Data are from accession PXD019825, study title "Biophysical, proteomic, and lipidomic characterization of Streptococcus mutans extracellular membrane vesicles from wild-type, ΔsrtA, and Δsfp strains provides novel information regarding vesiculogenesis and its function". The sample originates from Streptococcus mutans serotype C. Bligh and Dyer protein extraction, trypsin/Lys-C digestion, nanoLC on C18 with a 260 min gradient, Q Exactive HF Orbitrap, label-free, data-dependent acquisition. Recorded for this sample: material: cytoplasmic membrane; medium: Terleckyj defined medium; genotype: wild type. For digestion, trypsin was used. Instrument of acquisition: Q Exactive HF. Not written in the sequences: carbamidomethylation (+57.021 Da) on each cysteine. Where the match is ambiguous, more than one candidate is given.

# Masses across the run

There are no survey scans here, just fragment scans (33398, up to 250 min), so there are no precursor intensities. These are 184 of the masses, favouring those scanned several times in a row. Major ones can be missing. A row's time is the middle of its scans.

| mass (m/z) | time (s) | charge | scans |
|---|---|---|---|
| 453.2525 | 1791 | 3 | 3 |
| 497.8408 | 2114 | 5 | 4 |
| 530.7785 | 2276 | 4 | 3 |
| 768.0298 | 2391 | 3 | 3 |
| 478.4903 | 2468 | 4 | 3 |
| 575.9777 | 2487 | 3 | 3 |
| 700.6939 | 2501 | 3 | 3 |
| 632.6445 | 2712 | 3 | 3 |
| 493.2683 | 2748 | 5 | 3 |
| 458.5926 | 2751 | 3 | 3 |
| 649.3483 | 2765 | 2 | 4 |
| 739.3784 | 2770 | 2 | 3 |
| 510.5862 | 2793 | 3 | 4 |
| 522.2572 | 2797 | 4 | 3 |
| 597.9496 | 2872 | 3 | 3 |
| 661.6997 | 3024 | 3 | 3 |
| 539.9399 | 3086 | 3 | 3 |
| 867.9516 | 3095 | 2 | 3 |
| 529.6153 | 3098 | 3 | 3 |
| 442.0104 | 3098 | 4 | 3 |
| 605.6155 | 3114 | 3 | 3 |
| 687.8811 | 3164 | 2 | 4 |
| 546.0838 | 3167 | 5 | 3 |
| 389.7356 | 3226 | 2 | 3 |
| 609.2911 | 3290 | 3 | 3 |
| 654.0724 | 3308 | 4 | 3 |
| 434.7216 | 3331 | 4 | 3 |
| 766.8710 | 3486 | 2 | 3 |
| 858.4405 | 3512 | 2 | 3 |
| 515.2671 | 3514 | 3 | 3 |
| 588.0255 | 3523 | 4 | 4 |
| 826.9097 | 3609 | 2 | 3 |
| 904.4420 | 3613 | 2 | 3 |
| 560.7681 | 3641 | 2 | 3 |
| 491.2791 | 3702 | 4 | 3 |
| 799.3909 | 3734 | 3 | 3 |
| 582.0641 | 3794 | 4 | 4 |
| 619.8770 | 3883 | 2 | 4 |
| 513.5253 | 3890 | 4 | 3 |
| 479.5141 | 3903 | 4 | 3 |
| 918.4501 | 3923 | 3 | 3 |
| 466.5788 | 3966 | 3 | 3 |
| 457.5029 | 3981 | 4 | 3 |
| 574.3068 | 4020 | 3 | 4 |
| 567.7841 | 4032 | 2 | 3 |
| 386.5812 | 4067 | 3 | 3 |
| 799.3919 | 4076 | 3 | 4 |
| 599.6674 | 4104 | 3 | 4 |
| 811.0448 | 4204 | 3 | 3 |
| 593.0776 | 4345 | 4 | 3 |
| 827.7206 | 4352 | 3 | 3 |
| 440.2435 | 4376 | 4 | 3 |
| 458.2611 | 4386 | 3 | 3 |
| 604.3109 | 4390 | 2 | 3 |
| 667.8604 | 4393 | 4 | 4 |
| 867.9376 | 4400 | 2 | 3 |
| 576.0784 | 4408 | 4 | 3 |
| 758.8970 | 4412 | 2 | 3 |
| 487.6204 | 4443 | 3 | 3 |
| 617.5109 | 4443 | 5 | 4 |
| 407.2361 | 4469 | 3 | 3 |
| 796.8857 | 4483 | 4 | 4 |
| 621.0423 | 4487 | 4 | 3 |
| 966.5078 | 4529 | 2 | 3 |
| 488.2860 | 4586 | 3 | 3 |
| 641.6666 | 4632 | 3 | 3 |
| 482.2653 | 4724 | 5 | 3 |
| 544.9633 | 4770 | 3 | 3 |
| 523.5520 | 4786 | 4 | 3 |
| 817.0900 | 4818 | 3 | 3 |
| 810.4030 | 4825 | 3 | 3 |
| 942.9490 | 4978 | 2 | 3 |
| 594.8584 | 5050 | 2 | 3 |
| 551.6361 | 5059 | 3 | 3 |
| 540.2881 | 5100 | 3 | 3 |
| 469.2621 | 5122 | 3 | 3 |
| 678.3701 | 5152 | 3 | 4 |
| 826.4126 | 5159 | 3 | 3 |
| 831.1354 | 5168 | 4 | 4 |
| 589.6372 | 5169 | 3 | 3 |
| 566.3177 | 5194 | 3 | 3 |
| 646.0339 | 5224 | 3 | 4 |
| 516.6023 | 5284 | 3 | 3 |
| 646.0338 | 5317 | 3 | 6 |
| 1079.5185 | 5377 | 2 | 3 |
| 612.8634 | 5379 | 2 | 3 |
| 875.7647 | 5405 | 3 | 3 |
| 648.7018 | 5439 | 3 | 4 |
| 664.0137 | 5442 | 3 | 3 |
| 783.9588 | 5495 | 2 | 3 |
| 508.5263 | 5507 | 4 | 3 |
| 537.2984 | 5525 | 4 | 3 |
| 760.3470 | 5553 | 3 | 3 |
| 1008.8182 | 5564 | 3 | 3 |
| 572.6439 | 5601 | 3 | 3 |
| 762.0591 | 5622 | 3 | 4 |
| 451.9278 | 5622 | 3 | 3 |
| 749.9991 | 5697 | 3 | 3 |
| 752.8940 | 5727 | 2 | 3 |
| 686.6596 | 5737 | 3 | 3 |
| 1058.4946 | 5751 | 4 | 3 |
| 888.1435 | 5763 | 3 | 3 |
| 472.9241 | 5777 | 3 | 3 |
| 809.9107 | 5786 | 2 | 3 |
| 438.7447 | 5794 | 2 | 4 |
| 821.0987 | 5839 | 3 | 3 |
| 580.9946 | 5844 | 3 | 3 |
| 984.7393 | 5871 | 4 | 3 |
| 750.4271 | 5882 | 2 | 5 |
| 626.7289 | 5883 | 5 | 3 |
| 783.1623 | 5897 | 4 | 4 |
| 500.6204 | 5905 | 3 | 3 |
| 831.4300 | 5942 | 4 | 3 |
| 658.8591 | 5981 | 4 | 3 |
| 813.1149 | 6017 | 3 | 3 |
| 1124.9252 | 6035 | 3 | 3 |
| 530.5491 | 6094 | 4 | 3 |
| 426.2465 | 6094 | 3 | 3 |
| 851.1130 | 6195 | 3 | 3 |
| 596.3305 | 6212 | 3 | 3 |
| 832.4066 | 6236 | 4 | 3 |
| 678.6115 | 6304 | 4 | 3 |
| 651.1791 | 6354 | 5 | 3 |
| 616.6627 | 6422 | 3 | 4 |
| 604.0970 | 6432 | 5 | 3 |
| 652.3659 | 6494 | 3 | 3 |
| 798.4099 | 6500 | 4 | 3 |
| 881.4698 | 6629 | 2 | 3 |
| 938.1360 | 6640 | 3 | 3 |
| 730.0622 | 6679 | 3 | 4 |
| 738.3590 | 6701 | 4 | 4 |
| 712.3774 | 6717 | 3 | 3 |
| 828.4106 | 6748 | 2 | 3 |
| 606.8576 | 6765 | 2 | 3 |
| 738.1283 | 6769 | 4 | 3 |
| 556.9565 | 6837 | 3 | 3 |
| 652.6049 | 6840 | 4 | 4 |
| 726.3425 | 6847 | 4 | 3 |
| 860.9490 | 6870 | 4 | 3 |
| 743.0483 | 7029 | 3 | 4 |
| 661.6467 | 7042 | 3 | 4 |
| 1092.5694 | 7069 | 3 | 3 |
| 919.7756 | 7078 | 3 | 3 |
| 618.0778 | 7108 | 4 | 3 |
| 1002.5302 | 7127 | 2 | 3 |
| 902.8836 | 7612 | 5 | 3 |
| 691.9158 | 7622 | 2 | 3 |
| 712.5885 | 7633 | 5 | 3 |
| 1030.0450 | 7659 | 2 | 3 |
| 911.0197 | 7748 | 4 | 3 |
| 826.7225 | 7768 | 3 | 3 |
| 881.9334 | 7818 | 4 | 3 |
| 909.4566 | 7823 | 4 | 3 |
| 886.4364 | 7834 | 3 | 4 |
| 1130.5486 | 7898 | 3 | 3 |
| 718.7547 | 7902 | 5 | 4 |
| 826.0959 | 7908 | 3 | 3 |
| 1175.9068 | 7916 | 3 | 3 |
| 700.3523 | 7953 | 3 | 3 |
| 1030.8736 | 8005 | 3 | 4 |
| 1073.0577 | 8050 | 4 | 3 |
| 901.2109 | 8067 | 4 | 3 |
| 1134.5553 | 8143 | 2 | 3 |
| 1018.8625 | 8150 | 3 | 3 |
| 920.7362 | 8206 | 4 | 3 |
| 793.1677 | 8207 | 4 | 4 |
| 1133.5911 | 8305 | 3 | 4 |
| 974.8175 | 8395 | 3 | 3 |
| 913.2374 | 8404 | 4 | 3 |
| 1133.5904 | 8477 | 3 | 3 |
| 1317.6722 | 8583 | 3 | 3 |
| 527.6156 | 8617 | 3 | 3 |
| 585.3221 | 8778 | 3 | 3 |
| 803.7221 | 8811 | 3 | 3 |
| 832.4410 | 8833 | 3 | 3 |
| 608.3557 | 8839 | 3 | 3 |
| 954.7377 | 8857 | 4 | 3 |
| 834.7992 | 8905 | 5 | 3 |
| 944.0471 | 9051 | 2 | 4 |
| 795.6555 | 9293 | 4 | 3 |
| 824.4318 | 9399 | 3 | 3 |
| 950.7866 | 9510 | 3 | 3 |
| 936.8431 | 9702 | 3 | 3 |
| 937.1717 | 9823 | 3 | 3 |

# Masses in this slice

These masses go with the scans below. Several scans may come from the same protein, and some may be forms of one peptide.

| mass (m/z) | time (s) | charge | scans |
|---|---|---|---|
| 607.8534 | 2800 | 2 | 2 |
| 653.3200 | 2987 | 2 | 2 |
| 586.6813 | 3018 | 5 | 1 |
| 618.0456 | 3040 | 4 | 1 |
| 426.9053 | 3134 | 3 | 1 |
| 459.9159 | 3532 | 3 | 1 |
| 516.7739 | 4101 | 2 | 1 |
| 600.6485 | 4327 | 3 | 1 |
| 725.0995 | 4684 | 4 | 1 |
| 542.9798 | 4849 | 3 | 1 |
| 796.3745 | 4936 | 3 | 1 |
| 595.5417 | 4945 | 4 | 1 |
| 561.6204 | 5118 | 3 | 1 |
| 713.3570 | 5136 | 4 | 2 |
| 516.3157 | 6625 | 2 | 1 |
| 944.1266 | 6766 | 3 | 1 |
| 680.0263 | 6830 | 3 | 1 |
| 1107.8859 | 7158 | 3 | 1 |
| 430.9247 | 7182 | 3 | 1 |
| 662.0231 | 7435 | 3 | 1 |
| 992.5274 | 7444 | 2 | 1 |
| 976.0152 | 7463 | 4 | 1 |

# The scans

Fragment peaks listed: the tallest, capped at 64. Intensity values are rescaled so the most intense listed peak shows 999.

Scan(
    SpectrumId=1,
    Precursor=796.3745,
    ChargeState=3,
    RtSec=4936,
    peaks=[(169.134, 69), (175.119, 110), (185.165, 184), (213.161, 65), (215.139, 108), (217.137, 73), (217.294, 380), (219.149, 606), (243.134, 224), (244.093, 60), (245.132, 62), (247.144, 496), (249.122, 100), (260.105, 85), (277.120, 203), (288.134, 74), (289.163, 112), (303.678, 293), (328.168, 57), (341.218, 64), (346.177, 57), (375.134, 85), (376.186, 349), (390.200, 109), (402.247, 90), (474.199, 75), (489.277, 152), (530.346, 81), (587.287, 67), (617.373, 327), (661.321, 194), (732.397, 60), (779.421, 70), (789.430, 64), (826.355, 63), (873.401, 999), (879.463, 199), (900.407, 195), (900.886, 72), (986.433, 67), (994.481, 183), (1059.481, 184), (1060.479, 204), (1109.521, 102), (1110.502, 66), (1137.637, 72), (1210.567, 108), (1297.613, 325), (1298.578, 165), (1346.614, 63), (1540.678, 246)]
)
Proposed peptide: VFELVMQDQSTDDFDSKLNR, probability 0.99
Peak assignments:
* 175.119 = y1 +R
* 289.163 = y2 +N
* 402.247 = y3 +L
* 530.346 = y4 +K
* 617.373 = y5 +S
* 732.397 = y6 +D
* 879.463 = y7 +F
* 994.481 = y8 +D
* 1109.521 = y9 +D
* 1210.567 = y10 +T
* 1297.613 = y11 +S
* 1540.678 = y13 +DQ
* 900.407 = y15^2+ +MQ
* 247.144 = b2 +VF
* 376.186 = b3 +E
* 489.277 = b4 +L
* 826.355 = y14-NH3^2+
* 219.149 = a2
* 185.165 = int(LV-CO)
* 213.161 = int(LV)
* 215.139 = int(EL-CO)
* 243.134 = int(EL)
* 244.093 = int(QD)
* 249.122 = int(FE-CO)
* 260.105 = int(MQ)
* 277.120 = int(FE)
* 375.134 = int(MQD)
* 390.200 = int(FEL)
* 474.199 = int(VMQD)

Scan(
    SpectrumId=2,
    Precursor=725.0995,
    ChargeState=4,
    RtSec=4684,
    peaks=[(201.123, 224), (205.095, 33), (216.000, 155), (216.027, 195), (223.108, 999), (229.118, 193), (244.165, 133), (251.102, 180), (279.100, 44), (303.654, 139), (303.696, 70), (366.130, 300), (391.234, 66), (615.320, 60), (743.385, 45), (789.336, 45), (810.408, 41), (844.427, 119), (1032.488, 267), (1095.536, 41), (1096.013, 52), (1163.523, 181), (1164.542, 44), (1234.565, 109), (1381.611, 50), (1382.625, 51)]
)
Proposed peptide: SYDLVEPHSNKFVFAMGMTQSHFPK, probability 0.90
Peak assignments:
* 244.165 = y2 +PK
* 391.234 = y3 +F
* 615.320 = y5 +SH
* 743.385 = y6 +Q
* 844.427 = y7 +T
* 1032.488 = y9 +GM
* 1163.523 = y10 +M
* 1234.565 = y11 +A
* 1096.013 = y19^2+
* 251.102 = b2 +SY
* 366.130 = b3 +D
* 223.108 = a2
* 201.123 = int(DL-CO)
* 229.118 = int(DL)

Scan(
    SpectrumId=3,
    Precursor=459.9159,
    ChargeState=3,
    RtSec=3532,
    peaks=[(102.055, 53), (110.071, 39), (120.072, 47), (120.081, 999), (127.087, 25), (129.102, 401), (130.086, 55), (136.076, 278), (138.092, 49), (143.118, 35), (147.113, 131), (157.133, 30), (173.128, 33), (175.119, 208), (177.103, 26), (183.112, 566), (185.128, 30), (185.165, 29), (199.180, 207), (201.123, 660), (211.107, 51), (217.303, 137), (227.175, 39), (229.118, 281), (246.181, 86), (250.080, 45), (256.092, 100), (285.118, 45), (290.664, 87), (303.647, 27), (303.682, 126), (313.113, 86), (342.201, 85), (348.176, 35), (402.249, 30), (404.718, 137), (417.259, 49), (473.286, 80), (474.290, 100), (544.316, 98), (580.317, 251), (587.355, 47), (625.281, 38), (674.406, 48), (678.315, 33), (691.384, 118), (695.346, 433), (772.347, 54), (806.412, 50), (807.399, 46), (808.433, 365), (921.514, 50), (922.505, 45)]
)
Proposed peptide: EVDLLLDYNKR, probability 0.99
Peak assignments:
* 175.119 = y1 +R
* 417.259 = y3 +NK
* 580.317 = y4 +Y
* 290.664 = y4^2+
* 695.346 = y5 +D
* 348.176 = y5^2+
* 808.433 = y6 +L
* 404.718 = y6^2+
* 921.514 = y7 +L
* 229.118 = b2 +EV
* 678.315 = y5-NH3
* 211.107 = b2-H2O
* 102.055 = a1
* 201.123 = a2
* 199.180 = int(LL-CO)
* 227.175 = int(LL)
* 342.201 = int(DLL)
* 136.076 = Y immonium

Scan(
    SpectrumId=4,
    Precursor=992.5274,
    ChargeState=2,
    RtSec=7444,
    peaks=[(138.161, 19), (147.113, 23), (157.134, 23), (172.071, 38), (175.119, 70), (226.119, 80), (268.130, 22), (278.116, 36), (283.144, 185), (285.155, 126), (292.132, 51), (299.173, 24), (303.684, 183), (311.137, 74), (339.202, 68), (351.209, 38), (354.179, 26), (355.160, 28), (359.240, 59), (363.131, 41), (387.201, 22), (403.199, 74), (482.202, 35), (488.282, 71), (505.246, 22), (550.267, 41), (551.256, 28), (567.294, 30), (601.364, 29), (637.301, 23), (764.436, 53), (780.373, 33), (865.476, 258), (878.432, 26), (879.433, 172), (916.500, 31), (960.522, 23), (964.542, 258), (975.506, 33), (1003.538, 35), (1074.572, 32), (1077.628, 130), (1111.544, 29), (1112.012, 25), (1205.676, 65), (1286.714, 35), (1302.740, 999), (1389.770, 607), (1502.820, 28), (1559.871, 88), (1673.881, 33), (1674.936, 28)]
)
Proposed peptide: FYNGLSPQLVTYIEALR, probability 0.99
Peak assignments:
* 175.119 = y1 +R
* 359.240 = y3 +AL
* 488.282 = y4 +E
* 601.364 = y5 +I
* 764.436 = y6 +Y
* 865.476 = y7 +T
* 964.542 = y8 +V
* 1077.628 = y9 +L
* 1205.676 = y10 +Q
* 1302.740 = y11 +P
* 1389.770 = y12 +S
* 1559.871 = y14 +GL
* 311.137 = b2 +FY
* 482.202 = b4 +NG
* 283.144 = a2
* 172.071 = int(NG)
* 226.119 = int(PQ)
* 285.155 = int(NGL)
* 339.202 = int(PQL)

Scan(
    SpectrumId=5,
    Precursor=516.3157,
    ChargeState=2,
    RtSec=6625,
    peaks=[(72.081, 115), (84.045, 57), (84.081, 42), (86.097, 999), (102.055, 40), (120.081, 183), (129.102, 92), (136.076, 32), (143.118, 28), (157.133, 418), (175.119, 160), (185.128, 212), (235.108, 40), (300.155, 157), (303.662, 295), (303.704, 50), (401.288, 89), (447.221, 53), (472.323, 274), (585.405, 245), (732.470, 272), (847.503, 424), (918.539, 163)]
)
Proposed peptide: LADFLALLR, probability 0.99
Peak assignments:
* 175.119 = y1 +R
* 401.288 = y3 +LL
* 472.323 = y4 +A
* 585.405 = y5 +L
* 732.470 = y6 +F
* 847.503 = y7 +D
* 918.539 = y8 +A
* 185.128 = b2 +LA
* 300.155 = b3 +D
* 447.221 = b4 +F
* 157.133 = a2
* 86.097 = L/I immonium
* 120.081 = F immonium

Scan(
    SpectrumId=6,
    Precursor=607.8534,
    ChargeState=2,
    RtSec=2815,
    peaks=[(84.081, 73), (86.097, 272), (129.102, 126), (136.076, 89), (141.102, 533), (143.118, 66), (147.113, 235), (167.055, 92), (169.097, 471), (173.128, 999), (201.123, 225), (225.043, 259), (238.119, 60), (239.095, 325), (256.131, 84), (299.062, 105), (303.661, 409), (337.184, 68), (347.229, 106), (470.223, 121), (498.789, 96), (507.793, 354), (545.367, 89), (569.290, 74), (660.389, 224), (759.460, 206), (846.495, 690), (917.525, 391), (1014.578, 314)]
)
Proposed peptide: TVPASVDVVTVK, probability 0.99
Peak assignments:
* 147.113 = y1 +K
* 347.229 = y3 +TV
* 545.367 = y5 +VV
* 660.389 = y6 +D
* 759.460 = y7 +V
* 846.495 = y8 +S
* 917.525 = y9 +A
* 1014.578 = y10 +P
* 507.793 = y10^2+
* 201.123 = b2 +TV
* 129.102 = y1-H2O
* 498.789 = y10-H2O^2+
* 173.128 = a2
* 141.102 = int(PA-CO)
* 169.097 = int(PA)
* 238.119 = int(PAS-H2O)
* 256.131 = int(PAS)
* 470.223 = int(PASVD)
* 569.290 = int(PASVDV)
* 84.081 = K-NH3 immonium

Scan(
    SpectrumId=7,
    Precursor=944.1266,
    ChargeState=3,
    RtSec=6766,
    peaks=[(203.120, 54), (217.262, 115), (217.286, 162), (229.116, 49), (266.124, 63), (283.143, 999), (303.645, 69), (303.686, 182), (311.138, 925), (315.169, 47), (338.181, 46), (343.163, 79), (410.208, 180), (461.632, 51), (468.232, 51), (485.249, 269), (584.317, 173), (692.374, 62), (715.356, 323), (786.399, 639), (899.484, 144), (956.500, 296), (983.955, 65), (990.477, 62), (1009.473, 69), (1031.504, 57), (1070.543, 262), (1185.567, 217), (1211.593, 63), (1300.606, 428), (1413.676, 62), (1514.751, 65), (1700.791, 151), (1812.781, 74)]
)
Proposed peptide: YFVLNDIHQGETIDDNGLAMVFYR, probability 0.90
Peak assignments:
* 338.181 = y2 +YR
* 485.249 = y3 +F
* 584.317 = y4 +V
* 715.356 = y5 +M
* 786.399 = y6 +A
* 899.484 = y7 +L
* 956.500 = y8 +G
* 1070.543 = y9 +N
* 1185.567 = y10 +D
* 1300.606 = y11 +D
* 1413.676 = y12 +I
* 1700.791 = y15 +GET
* 311.138 = b2 +YF
* 410.208 = b3 +V
* 283.143 = a2
* 229.116 = int(DI)
* 266.124 = int(HQ)
* 343.163 = int(LND)

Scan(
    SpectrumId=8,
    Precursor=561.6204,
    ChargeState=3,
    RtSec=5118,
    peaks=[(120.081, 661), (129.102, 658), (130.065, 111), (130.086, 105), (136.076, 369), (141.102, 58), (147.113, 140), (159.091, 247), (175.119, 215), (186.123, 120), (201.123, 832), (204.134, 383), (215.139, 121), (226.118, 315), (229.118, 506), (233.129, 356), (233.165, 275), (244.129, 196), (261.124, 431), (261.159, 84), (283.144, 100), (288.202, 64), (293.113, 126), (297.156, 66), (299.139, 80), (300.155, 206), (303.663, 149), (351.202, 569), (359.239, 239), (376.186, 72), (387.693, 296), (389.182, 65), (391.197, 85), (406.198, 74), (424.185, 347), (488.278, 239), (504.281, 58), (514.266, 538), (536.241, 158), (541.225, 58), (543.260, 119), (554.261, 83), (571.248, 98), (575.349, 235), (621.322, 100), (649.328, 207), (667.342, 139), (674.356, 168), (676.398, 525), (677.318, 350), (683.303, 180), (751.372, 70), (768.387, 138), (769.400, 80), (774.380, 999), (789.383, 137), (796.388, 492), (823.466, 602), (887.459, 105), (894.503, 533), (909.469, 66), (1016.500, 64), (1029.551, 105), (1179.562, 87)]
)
Proposed peptide: IFDKYEIPYYFGK, probability 0.99
Peak assignments:
* 147.113 = y1 +K
* 204.134 = y2 +G
* 351.202 = y3 +F
* 514.266 = y4 +Y
* 774.380 = y6 +PY
* 387.693 = y6^2+
* 887.459 = y7 +I
* 1016.500 = y8 +E
* 1179.562 = y9 +Y
* 261.159 = b2 +IF
* 376.186 = b3 +D
* 504.281 = b4 +K
* 667.342 = b5 +Y
* 796.388 = b6 +E
* 909.469 = b7 +I
* 129.102 = y1-H2O
* 130.086 = y1-NH3
* 186.123 = y2-H2O
* 244.129 = b4-NH3^2+
* 649.328 = b5-H2O
* 233.165 = a2
* 768.387 = a6
* 233.129 = int(PY-CO)
* 261.124 = int(PY)
* 293.113 = int(YE)
* 391.197 = int(FDK)
* 406.198 = int(YEI)
* 424.185 = int(PYY)
* 554.261 = int(FDKY)
* 120.081 = F immonium
* 136.076 = Y immonium
Probably mixed in: ELFKNHFIPQAEDWEALR (4+, m/z 561.54): y1 175.119, y2 288.202, y3 359.239, y4 488.278, y5 674.356, b6 769.400, y6 789.383, b8 1029.551

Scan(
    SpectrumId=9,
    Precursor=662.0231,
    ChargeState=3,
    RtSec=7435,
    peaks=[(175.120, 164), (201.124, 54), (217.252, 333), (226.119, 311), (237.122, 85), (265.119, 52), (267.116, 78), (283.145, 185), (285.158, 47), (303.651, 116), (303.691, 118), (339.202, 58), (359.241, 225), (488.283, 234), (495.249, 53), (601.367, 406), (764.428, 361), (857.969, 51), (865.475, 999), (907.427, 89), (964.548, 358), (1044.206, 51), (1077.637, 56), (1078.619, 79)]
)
Same neutral mass as scan 4, at another charge and at about the same time. The peaks in common include that scan's y1, y3, y4, y5, y6, y7, y8 and y9.
Proposed peptide: FYNGLSPQLVTYIEALR, probability 0.99
Peak assignments:
* 175.120 = y1 +R
* 359.241 = y3 +AL
* 488.283 = y4 +E
* 601.367 = y5 +I
* 764.428 = y6 +Y
* 865.475 = y7 +T
* 964.548 = y8 +V
* 1077.637 = y9 +L
* 907.427 = b8
* 283.145 = a2
* 201.124 = int(LS)
* 226.119 = int(PQ)
* 237.122 = int(TY-CO)
* 265.119 = int(TY)
* 285.158 = int(NGL)
* 339.202 = int(PQL)

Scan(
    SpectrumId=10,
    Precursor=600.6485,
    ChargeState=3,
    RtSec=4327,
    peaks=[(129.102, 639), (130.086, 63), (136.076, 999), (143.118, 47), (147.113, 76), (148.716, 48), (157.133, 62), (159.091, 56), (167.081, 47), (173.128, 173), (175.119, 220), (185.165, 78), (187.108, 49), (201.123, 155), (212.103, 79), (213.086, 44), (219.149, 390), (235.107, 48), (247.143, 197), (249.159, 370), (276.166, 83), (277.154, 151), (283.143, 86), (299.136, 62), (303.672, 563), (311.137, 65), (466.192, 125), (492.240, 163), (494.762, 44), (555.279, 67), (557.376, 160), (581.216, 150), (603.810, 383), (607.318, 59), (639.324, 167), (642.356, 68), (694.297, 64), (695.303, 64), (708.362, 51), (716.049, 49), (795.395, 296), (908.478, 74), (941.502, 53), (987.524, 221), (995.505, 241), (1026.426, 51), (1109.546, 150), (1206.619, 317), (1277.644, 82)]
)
Proposed peptide: VFYIAPNSLSFEKER, probability 0.99
Peak assignments:
* 175.119 = y1 +R
* 708.362 = y5
* 795.395 = y6 +S
* 908.478 = y7 +L
* 995.505 = y8 +S
* 1109.546 = y9 +N
* 555.279 = y9^2+
* 1206.619 = y10 +P
* 603.810 = y10^2+
* 1277.644 = y11 +A
* 639.324 = y11^2+
* 247.143 = b2 +VF
* 987.524 = b9-H2O
* 219.149 = a2
* 173.128 = int(SL-CO)
* 201.123 = int(SL)
* 212.103 = int(PN)
* 235.107 = int(SF)
* 249.159 = int(YI-CO)
* 277.154 = int(YI)
* 283.143 = int(FY-CO)
* 299.136 = int(PNS)
* 311.137 = int(FY)
* 492.240 = int(SFEK)
* 136.076 = Y immonium

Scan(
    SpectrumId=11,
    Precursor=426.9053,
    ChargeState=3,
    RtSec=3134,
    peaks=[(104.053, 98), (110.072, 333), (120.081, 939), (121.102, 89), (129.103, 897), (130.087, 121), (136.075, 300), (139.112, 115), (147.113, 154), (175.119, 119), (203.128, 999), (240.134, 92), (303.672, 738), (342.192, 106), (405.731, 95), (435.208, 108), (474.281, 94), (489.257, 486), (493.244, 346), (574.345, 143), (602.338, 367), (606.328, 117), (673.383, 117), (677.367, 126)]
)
Proposed peptide: RQGFLALMQSK, probability 0.99
Peak assignments:
* 147.113 = y1 +K
* 493.244 = y4 +MQS
* 606.328 = y5 +L
* 677.367 = y6 +A
* 342.192 = b3 +RQG
* 489.257 = b4 +F
* 602.338 = b5 +L
* 673.383 = b6 +A
* 129.103 = y1-H2O
* 130.087 = y1-NH3
* 574.345 = a5
* 104.053 = M immonium
* 120.081 = F immonium

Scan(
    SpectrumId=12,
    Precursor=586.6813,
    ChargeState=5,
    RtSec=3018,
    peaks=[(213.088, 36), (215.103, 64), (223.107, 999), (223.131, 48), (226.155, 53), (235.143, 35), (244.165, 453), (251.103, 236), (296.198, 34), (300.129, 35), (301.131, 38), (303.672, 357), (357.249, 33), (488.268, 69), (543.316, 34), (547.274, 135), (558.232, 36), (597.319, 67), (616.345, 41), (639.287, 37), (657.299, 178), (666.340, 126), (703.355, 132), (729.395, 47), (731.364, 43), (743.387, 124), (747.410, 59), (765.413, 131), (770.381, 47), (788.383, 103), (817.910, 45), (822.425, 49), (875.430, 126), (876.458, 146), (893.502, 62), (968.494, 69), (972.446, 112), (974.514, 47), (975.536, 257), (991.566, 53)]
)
Compared with scan 2, this peptide measures about 32.00 Da heavier. The peaks in common include that scan's b2, y2 and y6.
Proposed peptide: SYDLVEPHSNKFVFAM(ox)GM(ox)TQSHFPK, probability 0.60
Peak assignments:
* 244.165 = y2 +PK
* 743.387 = y6
* 251.103 = b2 +SY
* 226.155 = y2-H2O
* 597.319 = y5-H2O
* 223.107 = a2
Probably mixed in: EHGYAVLNSGDDLNVR (3+, m/z 586.95): b5 558.232, y5 616.345, b6 657.299, y6 731.364, b7 770.381

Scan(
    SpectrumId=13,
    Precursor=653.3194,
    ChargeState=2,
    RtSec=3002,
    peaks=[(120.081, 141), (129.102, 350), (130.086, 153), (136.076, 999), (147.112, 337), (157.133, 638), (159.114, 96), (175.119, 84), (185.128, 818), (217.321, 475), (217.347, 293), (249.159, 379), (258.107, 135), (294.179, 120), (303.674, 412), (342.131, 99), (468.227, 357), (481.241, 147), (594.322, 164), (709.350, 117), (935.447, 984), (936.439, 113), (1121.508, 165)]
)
Proposed peptide: LAADPEDIGNYK, probability 0.99
Peak assignments:
* 147.112 = y1 +K
* 481.241 = y4 +GNY
* 594.322 = y5 +I
* 709.350 = y6 +D
* 935.447 = y8 +PE
* 468.227 = y8^2+
* 1121.508 = y10 +AD
* 185.128 = b2 +LA
* 129.102 = y1-H2O
* 130.086 = y1-NH3
* 157.133 = a2
* 258.107 = int(AAD)
* 342.131 = int(DPE)
* 136.076 = Y immonium

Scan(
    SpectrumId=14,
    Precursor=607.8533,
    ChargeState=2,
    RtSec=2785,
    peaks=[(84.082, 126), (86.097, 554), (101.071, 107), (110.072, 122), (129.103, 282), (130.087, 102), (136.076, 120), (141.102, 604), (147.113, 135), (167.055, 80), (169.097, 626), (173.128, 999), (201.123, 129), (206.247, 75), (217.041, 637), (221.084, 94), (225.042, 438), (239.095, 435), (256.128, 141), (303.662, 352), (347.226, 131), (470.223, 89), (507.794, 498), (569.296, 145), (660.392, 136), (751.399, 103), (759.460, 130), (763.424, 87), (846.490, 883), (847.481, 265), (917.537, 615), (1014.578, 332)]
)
Same precursor as scan 6. Shared peaks include that scan's y1, y3, y6, y7, y8, y9, y10 and y10^2+.
Proposed peptide: TVPASVDVVTVK, probability 0.99
Peak assignments:
* 147.113 = y1 +K
* 347.226 = y3 +TV
* 660.392 = y6 +DVV
* 759.460 = y7 +V
* 846.490 = y8 +S
* 917.537 = y9 +A
* 1014.578 = y10 +P
* 507.794 = y10^2+
* 201.123 = b2 +TV
* 129.103 = y1-H2O
* 130.087 = y1-NH3
* 751.399 = b8-H2O
* 173.128 = a2
* 141.102 = int(PA-CO)
* 169.097 = int(PA)
* 256.128 = int(PAS)
* 470.223 = int(PASVD)
* 569.296 = int(PASVDV)
* 84.082 = K-NH3 immonium

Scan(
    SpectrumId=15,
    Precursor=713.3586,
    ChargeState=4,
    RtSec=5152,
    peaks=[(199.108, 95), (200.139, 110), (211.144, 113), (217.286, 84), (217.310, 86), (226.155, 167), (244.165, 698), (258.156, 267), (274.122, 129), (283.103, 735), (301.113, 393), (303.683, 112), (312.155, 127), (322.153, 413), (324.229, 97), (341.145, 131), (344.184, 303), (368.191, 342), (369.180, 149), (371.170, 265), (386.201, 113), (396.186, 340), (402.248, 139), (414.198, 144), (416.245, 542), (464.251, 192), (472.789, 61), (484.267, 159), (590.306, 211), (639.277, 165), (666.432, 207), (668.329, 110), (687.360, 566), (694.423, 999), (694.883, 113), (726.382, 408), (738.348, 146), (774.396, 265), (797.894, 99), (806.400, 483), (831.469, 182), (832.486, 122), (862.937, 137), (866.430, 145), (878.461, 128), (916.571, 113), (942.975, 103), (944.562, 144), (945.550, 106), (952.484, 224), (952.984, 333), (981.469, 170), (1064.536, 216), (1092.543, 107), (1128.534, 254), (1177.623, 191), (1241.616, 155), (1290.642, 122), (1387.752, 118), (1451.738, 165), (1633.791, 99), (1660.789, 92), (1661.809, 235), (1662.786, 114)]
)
Proposed peptide: no confident match

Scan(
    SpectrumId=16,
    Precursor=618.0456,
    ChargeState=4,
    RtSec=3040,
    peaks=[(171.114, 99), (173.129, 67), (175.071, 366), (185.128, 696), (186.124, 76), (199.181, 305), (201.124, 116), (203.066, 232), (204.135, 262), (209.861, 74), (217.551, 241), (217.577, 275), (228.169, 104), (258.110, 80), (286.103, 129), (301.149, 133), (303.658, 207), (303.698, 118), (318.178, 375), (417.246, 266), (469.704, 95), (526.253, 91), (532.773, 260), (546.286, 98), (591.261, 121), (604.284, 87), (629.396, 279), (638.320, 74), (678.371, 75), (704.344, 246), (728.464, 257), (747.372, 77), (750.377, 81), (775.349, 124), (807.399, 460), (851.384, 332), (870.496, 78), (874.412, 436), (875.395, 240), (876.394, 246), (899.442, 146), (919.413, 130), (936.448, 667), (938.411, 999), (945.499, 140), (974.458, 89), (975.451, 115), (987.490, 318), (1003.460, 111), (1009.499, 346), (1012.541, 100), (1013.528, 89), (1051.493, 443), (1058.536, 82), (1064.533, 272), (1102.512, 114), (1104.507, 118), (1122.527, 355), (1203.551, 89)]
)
Proposed peptide: LSQLFESCHDFSDSQLVLTDK, probability 0.60
Peak assignments:
* 876.394 = y15^2+
* 201.124 = b2 +LS
* 1102.512 = b9
* 1104.507 = b19^2+
* 173.129 = a2

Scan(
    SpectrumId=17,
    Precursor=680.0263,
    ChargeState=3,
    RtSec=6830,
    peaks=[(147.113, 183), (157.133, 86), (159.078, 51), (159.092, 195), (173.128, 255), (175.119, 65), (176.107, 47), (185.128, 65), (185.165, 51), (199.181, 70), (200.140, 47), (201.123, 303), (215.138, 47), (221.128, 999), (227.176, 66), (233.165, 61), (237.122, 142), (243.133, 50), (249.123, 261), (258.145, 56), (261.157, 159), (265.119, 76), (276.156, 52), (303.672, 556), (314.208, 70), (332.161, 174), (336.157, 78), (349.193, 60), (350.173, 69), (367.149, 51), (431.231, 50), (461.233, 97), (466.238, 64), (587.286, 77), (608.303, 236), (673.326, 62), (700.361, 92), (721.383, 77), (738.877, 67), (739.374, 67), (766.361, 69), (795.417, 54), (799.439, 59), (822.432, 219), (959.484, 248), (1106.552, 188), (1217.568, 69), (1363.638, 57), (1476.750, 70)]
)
Proposed peptide: TFTVILEQFHTIFGQEK, probability 0.99
Peak assignments:
* 147.113 = y1 +K
* 276.156 = y2 +E
* 461.233 = y4 +GQ
* 608.303 = y5 +F
* 721.383 = y6 +I
* 822.432 = y7 +T
* 959.484 = y8 +H
* 1106.552 = y9 +F
* 1363.638 = y11 +EQ
* 1476.750 = y12 +L
* 738.877 = y12^2+
* 795.417 = y13^2+ +I
* 249.123 = b2 +TF
* 350.173 = b3 +T
* 258.145 = y2-H2O
* 673.326 = y11-H2O^2+
* 332.161 = b3-H2O
* 431.231 = b4-H2O
* 221.128 = a2
* 173.128 = int(TV-CO)
* 199.181 = int(IL-CO)
* 201.123 = int(TV)
* 215.138 = int(TI)
* 227.176 = int(IL)
* 233.165 = int(IF-CO)
* 243.133 = int(LE)
* 261.157 = int(IF)
* 314.208 = int(TVI)
* 739.374 = y12^2+ isotope

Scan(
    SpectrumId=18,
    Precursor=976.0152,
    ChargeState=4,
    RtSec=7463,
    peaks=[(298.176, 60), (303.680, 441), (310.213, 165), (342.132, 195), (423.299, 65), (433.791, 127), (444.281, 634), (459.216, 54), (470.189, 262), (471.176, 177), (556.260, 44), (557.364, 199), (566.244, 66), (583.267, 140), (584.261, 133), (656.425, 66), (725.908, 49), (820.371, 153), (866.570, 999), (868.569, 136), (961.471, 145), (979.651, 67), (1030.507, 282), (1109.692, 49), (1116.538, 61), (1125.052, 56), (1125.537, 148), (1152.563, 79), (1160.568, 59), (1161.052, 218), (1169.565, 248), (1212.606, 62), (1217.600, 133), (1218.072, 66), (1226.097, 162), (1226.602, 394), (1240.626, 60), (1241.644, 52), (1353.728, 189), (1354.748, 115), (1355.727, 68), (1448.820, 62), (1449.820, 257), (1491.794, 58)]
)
Proposed peptide: no confident match
Part of the spectrum fits: QRYWGEPIPIIHWEDGTSTALPENELPLVLPVTK (4+, m/z 975.52): y4 444.281, y5 557.364, b6 820.371, y8 866.570, y9 979.651, b8 1030.507, b11 1353.728

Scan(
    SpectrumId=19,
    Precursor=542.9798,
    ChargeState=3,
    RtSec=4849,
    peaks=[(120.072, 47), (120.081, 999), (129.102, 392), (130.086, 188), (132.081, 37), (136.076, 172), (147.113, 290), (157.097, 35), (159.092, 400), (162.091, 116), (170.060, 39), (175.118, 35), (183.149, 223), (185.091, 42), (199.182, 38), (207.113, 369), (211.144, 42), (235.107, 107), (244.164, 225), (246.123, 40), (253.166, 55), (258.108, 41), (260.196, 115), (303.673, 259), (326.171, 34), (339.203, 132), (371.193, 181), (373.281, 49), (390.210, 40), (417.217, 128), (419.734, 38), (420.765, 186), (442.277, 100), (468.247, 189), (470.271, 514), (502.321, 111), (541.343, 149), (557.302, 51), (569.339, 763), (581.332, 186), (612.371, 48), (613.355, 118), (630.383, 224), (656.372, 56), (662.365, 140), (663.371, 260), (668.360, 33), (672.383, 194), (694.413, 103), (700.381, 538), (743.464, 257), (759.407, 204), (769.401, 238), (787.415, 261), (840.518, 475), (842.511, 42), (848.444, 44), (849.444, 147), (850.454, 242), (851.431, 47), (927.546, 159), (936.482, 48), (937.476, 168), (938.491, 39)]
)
Proposed peptide: LRAEVMSPLQELIK, probability 0.99
Peak assignments:
* 147.113 = y1 +K
* 260.196 = y2 +I
* 373.281 = y3 +L
* 502.321 = y4 +E
* 630.383 = y5 +Q
* 743.464 = y6 +L
* 840.518 = y7 +P
* 420.765 = y7^2+
* 927.546 = y8 +S
* 470.271 = b4
* 569.339 = b5 +V
* 700.381 = b6 +M
* 787.415 = b7 +S
* 129.102 = y1-H2O
* 130.086 = y1-NH3
* 612.371 = y5-H2O
* 613.355 = y5-NH3
* 253.166 = b2-NH3
* 769.401 = b7-H2O
* 442.277 = a4
* 541.343 = a5
* 672.383 = a6
* 157.097 = int(SP-CO)
* 183.149 = int(PL-CO)
* 185.091 = int(SP)
* 211.144 = int(PL)
* 258.108 = int(QE)
* 339.203 = int(PLQ)
* 371.193 = int(LQE)
* 468.247 = int(PLQE)
* 581.332 = int(PLQEL)
* 694.413 = int(PLQELI)

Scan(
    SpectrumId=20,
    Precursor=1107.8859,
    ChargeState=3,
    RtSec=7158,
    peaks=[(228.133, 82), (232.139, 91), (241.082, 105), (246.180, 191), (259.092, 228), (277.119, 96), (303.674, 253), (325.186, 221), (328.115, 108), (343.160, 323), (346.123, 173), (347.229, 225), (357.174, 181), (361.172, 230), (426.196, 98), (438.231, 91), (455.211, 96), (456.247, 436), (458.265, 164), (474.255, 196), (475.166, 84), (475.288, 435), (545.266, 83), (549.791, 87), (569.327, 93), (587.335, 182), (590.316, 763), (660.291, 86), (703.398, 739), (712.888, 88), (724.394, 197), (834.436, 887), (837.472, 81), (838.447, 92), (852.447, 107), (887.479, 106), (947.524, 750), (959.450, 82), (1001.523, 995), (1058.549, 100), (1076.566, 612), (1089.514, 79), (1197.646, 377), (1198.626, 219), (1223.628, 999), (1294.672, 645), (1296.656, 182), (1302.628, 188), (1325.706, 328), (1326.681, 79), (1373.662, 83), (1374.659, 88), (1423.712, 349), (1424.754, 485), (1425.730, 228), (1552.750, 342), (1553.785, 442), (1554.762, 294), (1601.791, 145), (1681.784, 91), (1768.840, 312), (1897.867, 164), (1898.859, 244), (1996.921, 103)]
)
Proposed peptide: unidentified

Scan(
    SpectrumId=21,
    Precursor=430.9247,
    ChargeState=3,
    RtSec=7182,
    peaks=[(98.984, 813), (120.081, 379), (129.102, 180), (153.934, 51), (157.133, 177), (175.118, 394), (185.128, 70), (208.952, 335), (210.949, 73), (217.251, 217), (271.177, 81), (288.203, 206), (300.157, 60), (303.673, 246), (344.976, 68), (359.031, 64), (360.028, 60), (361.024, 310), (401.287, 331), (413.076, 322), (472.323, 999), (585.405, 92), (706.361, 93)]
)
Against scan 5, this peptide measures about 259.14 Da heavier. Recurring here: scan 5's y1, y3, y4 and y5. Shifted by that mass: that scan's b4 to 706.361 (b6 here).
Proposed peptide: MKLADFLALLR, probability 0.99
Peak assignments:
* 175.118 = y1 +R
* 288.203 = y2 +L
* 401.287 = y3 +L
* 472.323 = y4 +A
* 585.405 = y5 +L
* 706.361 = b6
* 271.177 = y2-NH3
* 157.133 = int(LA-CO)
* 185.128 = int(LA)
* 300.157 = int(LAD)
* 120.081 = F immonium

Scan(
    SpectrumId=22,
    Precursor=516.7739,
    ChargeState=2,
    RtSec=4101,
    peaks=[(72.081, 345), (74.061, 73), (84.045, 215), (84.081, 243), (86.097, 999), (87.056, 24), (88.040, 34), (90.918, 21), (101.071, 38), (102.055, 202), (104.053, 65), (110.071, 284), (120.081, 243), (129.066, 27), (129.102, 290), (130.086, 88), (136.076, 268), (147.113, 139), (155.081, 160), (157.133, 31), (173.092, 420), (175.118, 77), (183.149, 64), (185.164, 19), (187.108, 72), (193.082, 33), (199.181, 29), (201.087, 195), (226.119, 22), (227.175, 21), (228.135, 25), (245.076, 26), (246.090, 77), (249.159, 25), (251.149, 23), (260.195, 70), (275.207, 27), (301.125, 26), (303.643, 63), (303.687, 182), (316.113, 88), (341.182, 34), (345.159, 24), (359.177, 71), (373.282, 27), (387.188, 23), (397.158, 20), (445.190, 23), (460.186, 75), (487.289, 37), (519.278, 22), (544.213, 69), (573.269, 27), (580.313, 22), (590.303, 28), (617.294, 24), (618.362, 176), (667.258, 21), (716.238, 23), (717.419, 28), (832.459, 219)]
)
Proposed peptide: AEDVMNLLK, probability 0.99
Peak assignments:
* 147.113 = y1 +K
* 260.195 = y2 +L
* 373.282 = y3 +L
* 618.362 = y5 +MN
* 832.459 = y7 +DV
* 201.087 = b2 +AE
* 316.113 = b3 +D
* 129.102 = y1-H2O
* 130.086 = y1-NH3
* 173.092 = a2
* 199.181 = int(LL-CO)
* 227.175 = int(LL)
* 228.135 = int(NL)
* 245.076 = int(ED)
* 246.090 = int(MN)
* 345.159 = int(VMN)
* 359.177 = int(MNL)
* 460.186 = int(DVMN)
* 72.081 = V immonium
* 84.045 = E-H2O immonium
* 84.081 = K-NH3 immonium
* 86.097 = L/I immonium
* 87.056 = N immonium
* 88.040 = D immonium
* 102.055 = E immonium
* 104.053 = M immonium

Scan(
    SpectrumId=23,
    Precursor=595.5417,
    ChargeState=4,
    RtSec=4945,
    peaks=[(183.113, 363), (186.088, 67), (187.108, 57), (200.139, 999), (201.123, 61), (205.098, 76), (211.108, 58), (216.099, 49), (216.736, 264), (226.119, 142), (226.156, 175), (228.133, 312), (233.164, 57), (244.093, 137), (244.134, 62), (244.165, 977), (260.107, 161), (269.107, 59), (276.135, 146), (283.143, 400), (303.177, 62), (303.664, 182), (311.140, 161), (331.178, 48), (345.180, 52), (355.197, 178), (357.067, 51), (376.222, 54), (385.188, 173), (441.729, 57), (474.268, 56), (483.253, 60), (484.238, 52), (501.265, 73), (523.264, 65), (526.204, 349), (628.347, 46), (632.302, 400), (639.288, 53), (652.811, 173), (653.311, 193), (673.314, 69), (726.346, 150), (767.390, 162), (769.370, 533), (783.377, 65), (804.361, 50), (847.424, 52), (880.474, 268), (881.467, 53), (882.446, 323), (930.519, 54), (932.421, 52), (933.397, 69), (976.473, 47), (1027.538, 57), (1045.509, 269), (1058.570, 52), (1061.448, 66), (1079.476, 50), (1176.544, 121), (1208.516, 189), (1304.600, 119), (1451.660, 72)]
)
Proposed peptide: NLNETDKIFGAMYLHMQEPK, probability 0.99
Peak assignments:
* 244.165 = y2 +PK
* 187.108 = y3^2+ +E
* 501.265 = y4 +Q
* 632.302 = y5 +M
* 769.370 = y6 +H
* 385.188 = y6^2+
* 882.446 = y7 +L
* 441.729 = y7^2+
* 1045.509 = y8 +Y
* 523.264 = y8^2+
* 1176.544 = y9 +M
* 1304.600 = y11 +GA
* 652.811 = y11^2+
* 1451.660 = y12 +F
* 726.346 = y12^2+
* 228.133 = b2 +NL
* 226.156 = y2-H2O
* 355.197 = y3-H2O
* 483.253 = y4-H2O
* 484.238 = y4-NH3
* 211.108 = b2-NH3
* 200.139 = a2
* 205.098 = int(FG)
* 216.099 = int(NE-CO)
* 244.093 = int(NE)
* 260.107 = int(MQ)
* 269.107 = int(HM)
* 276.135 = int(FGA)
* 526.204 = int(HMQE)
* 653.311 = y11^2+ isotope

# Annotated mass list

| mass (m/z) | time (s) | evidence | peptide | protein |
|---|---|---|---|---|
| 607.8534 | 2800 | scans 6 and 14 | TVPASVDVVTVK | rexB |
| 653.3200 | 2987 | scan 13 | LAADPEDIGNYK | rexB |
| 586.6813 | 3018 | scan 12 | SYDLVEPHSNKFVFAM(ox)GM(ox)TQSHFPK (uncertain) | a variant or close relative of rexB, if the peptide is right |
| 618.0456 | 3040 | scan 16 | LSQLFESCHDFSDSQLVLTDK (uncertain) | rexB, if the peptide is right |
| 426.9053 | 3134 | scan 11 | RQGFLALMQSK | rexB |
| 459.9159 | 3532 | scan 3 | EVDLLLDYNKR | rexB |
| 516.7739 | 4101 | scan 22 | AEDVMNLLK | rexB |
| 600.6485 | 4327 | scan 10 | VFYIAPNSLSFEKER | rexB |
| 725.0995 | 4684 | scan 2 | SYDLVEPHSNKFVFAMGMTQSHFPK | a variant or close relative of rexB |
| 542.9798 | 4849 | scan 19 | LRAEVMSPLQELIK | rexB |
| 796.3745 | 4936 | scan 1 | VFELVMQDQSTDDFDSKLNR | rexB |
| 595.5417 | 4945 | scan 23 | NLNETDKIFGAMYLHMQEPK | a variant or close relative of rexB |
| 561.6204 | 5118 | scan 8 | IFDKYEIPYYFGK | rexB |
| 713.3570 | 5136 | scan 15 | no label | - |
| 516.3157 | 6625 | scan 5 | LADFLALLR | rexB |
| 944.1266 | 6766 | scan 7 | YFVLNDIHQGETIDDNGLAMVFYR | a variant or close relative of rexB |
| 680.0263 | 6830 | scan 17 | TFTVILEQFHTIFGQEK | rexB |
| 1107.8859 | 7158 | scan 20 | no label | - |
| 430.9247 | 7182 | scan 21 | MKLADFLALLR | rexB |
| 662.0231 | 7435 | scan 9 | FYNGLSPQLVTYIEALR | rexB |
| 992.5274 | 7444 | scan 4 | FYNGLSPQLVTYIEALR | rexB |
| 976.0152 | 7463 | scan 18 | no label | - |

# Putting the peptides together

- Scans 1, 2, 3, 4, 5, 6, 7, 8, 9, 10, 11, 13, 14, 17, 19, 21, 22 and 23: 16 peptides of ATP-dependent helicase/deoxyribonuclease subunit B (rexB, Q8DT75) or of its close relatives. Scans 12 and 16 may belong here too.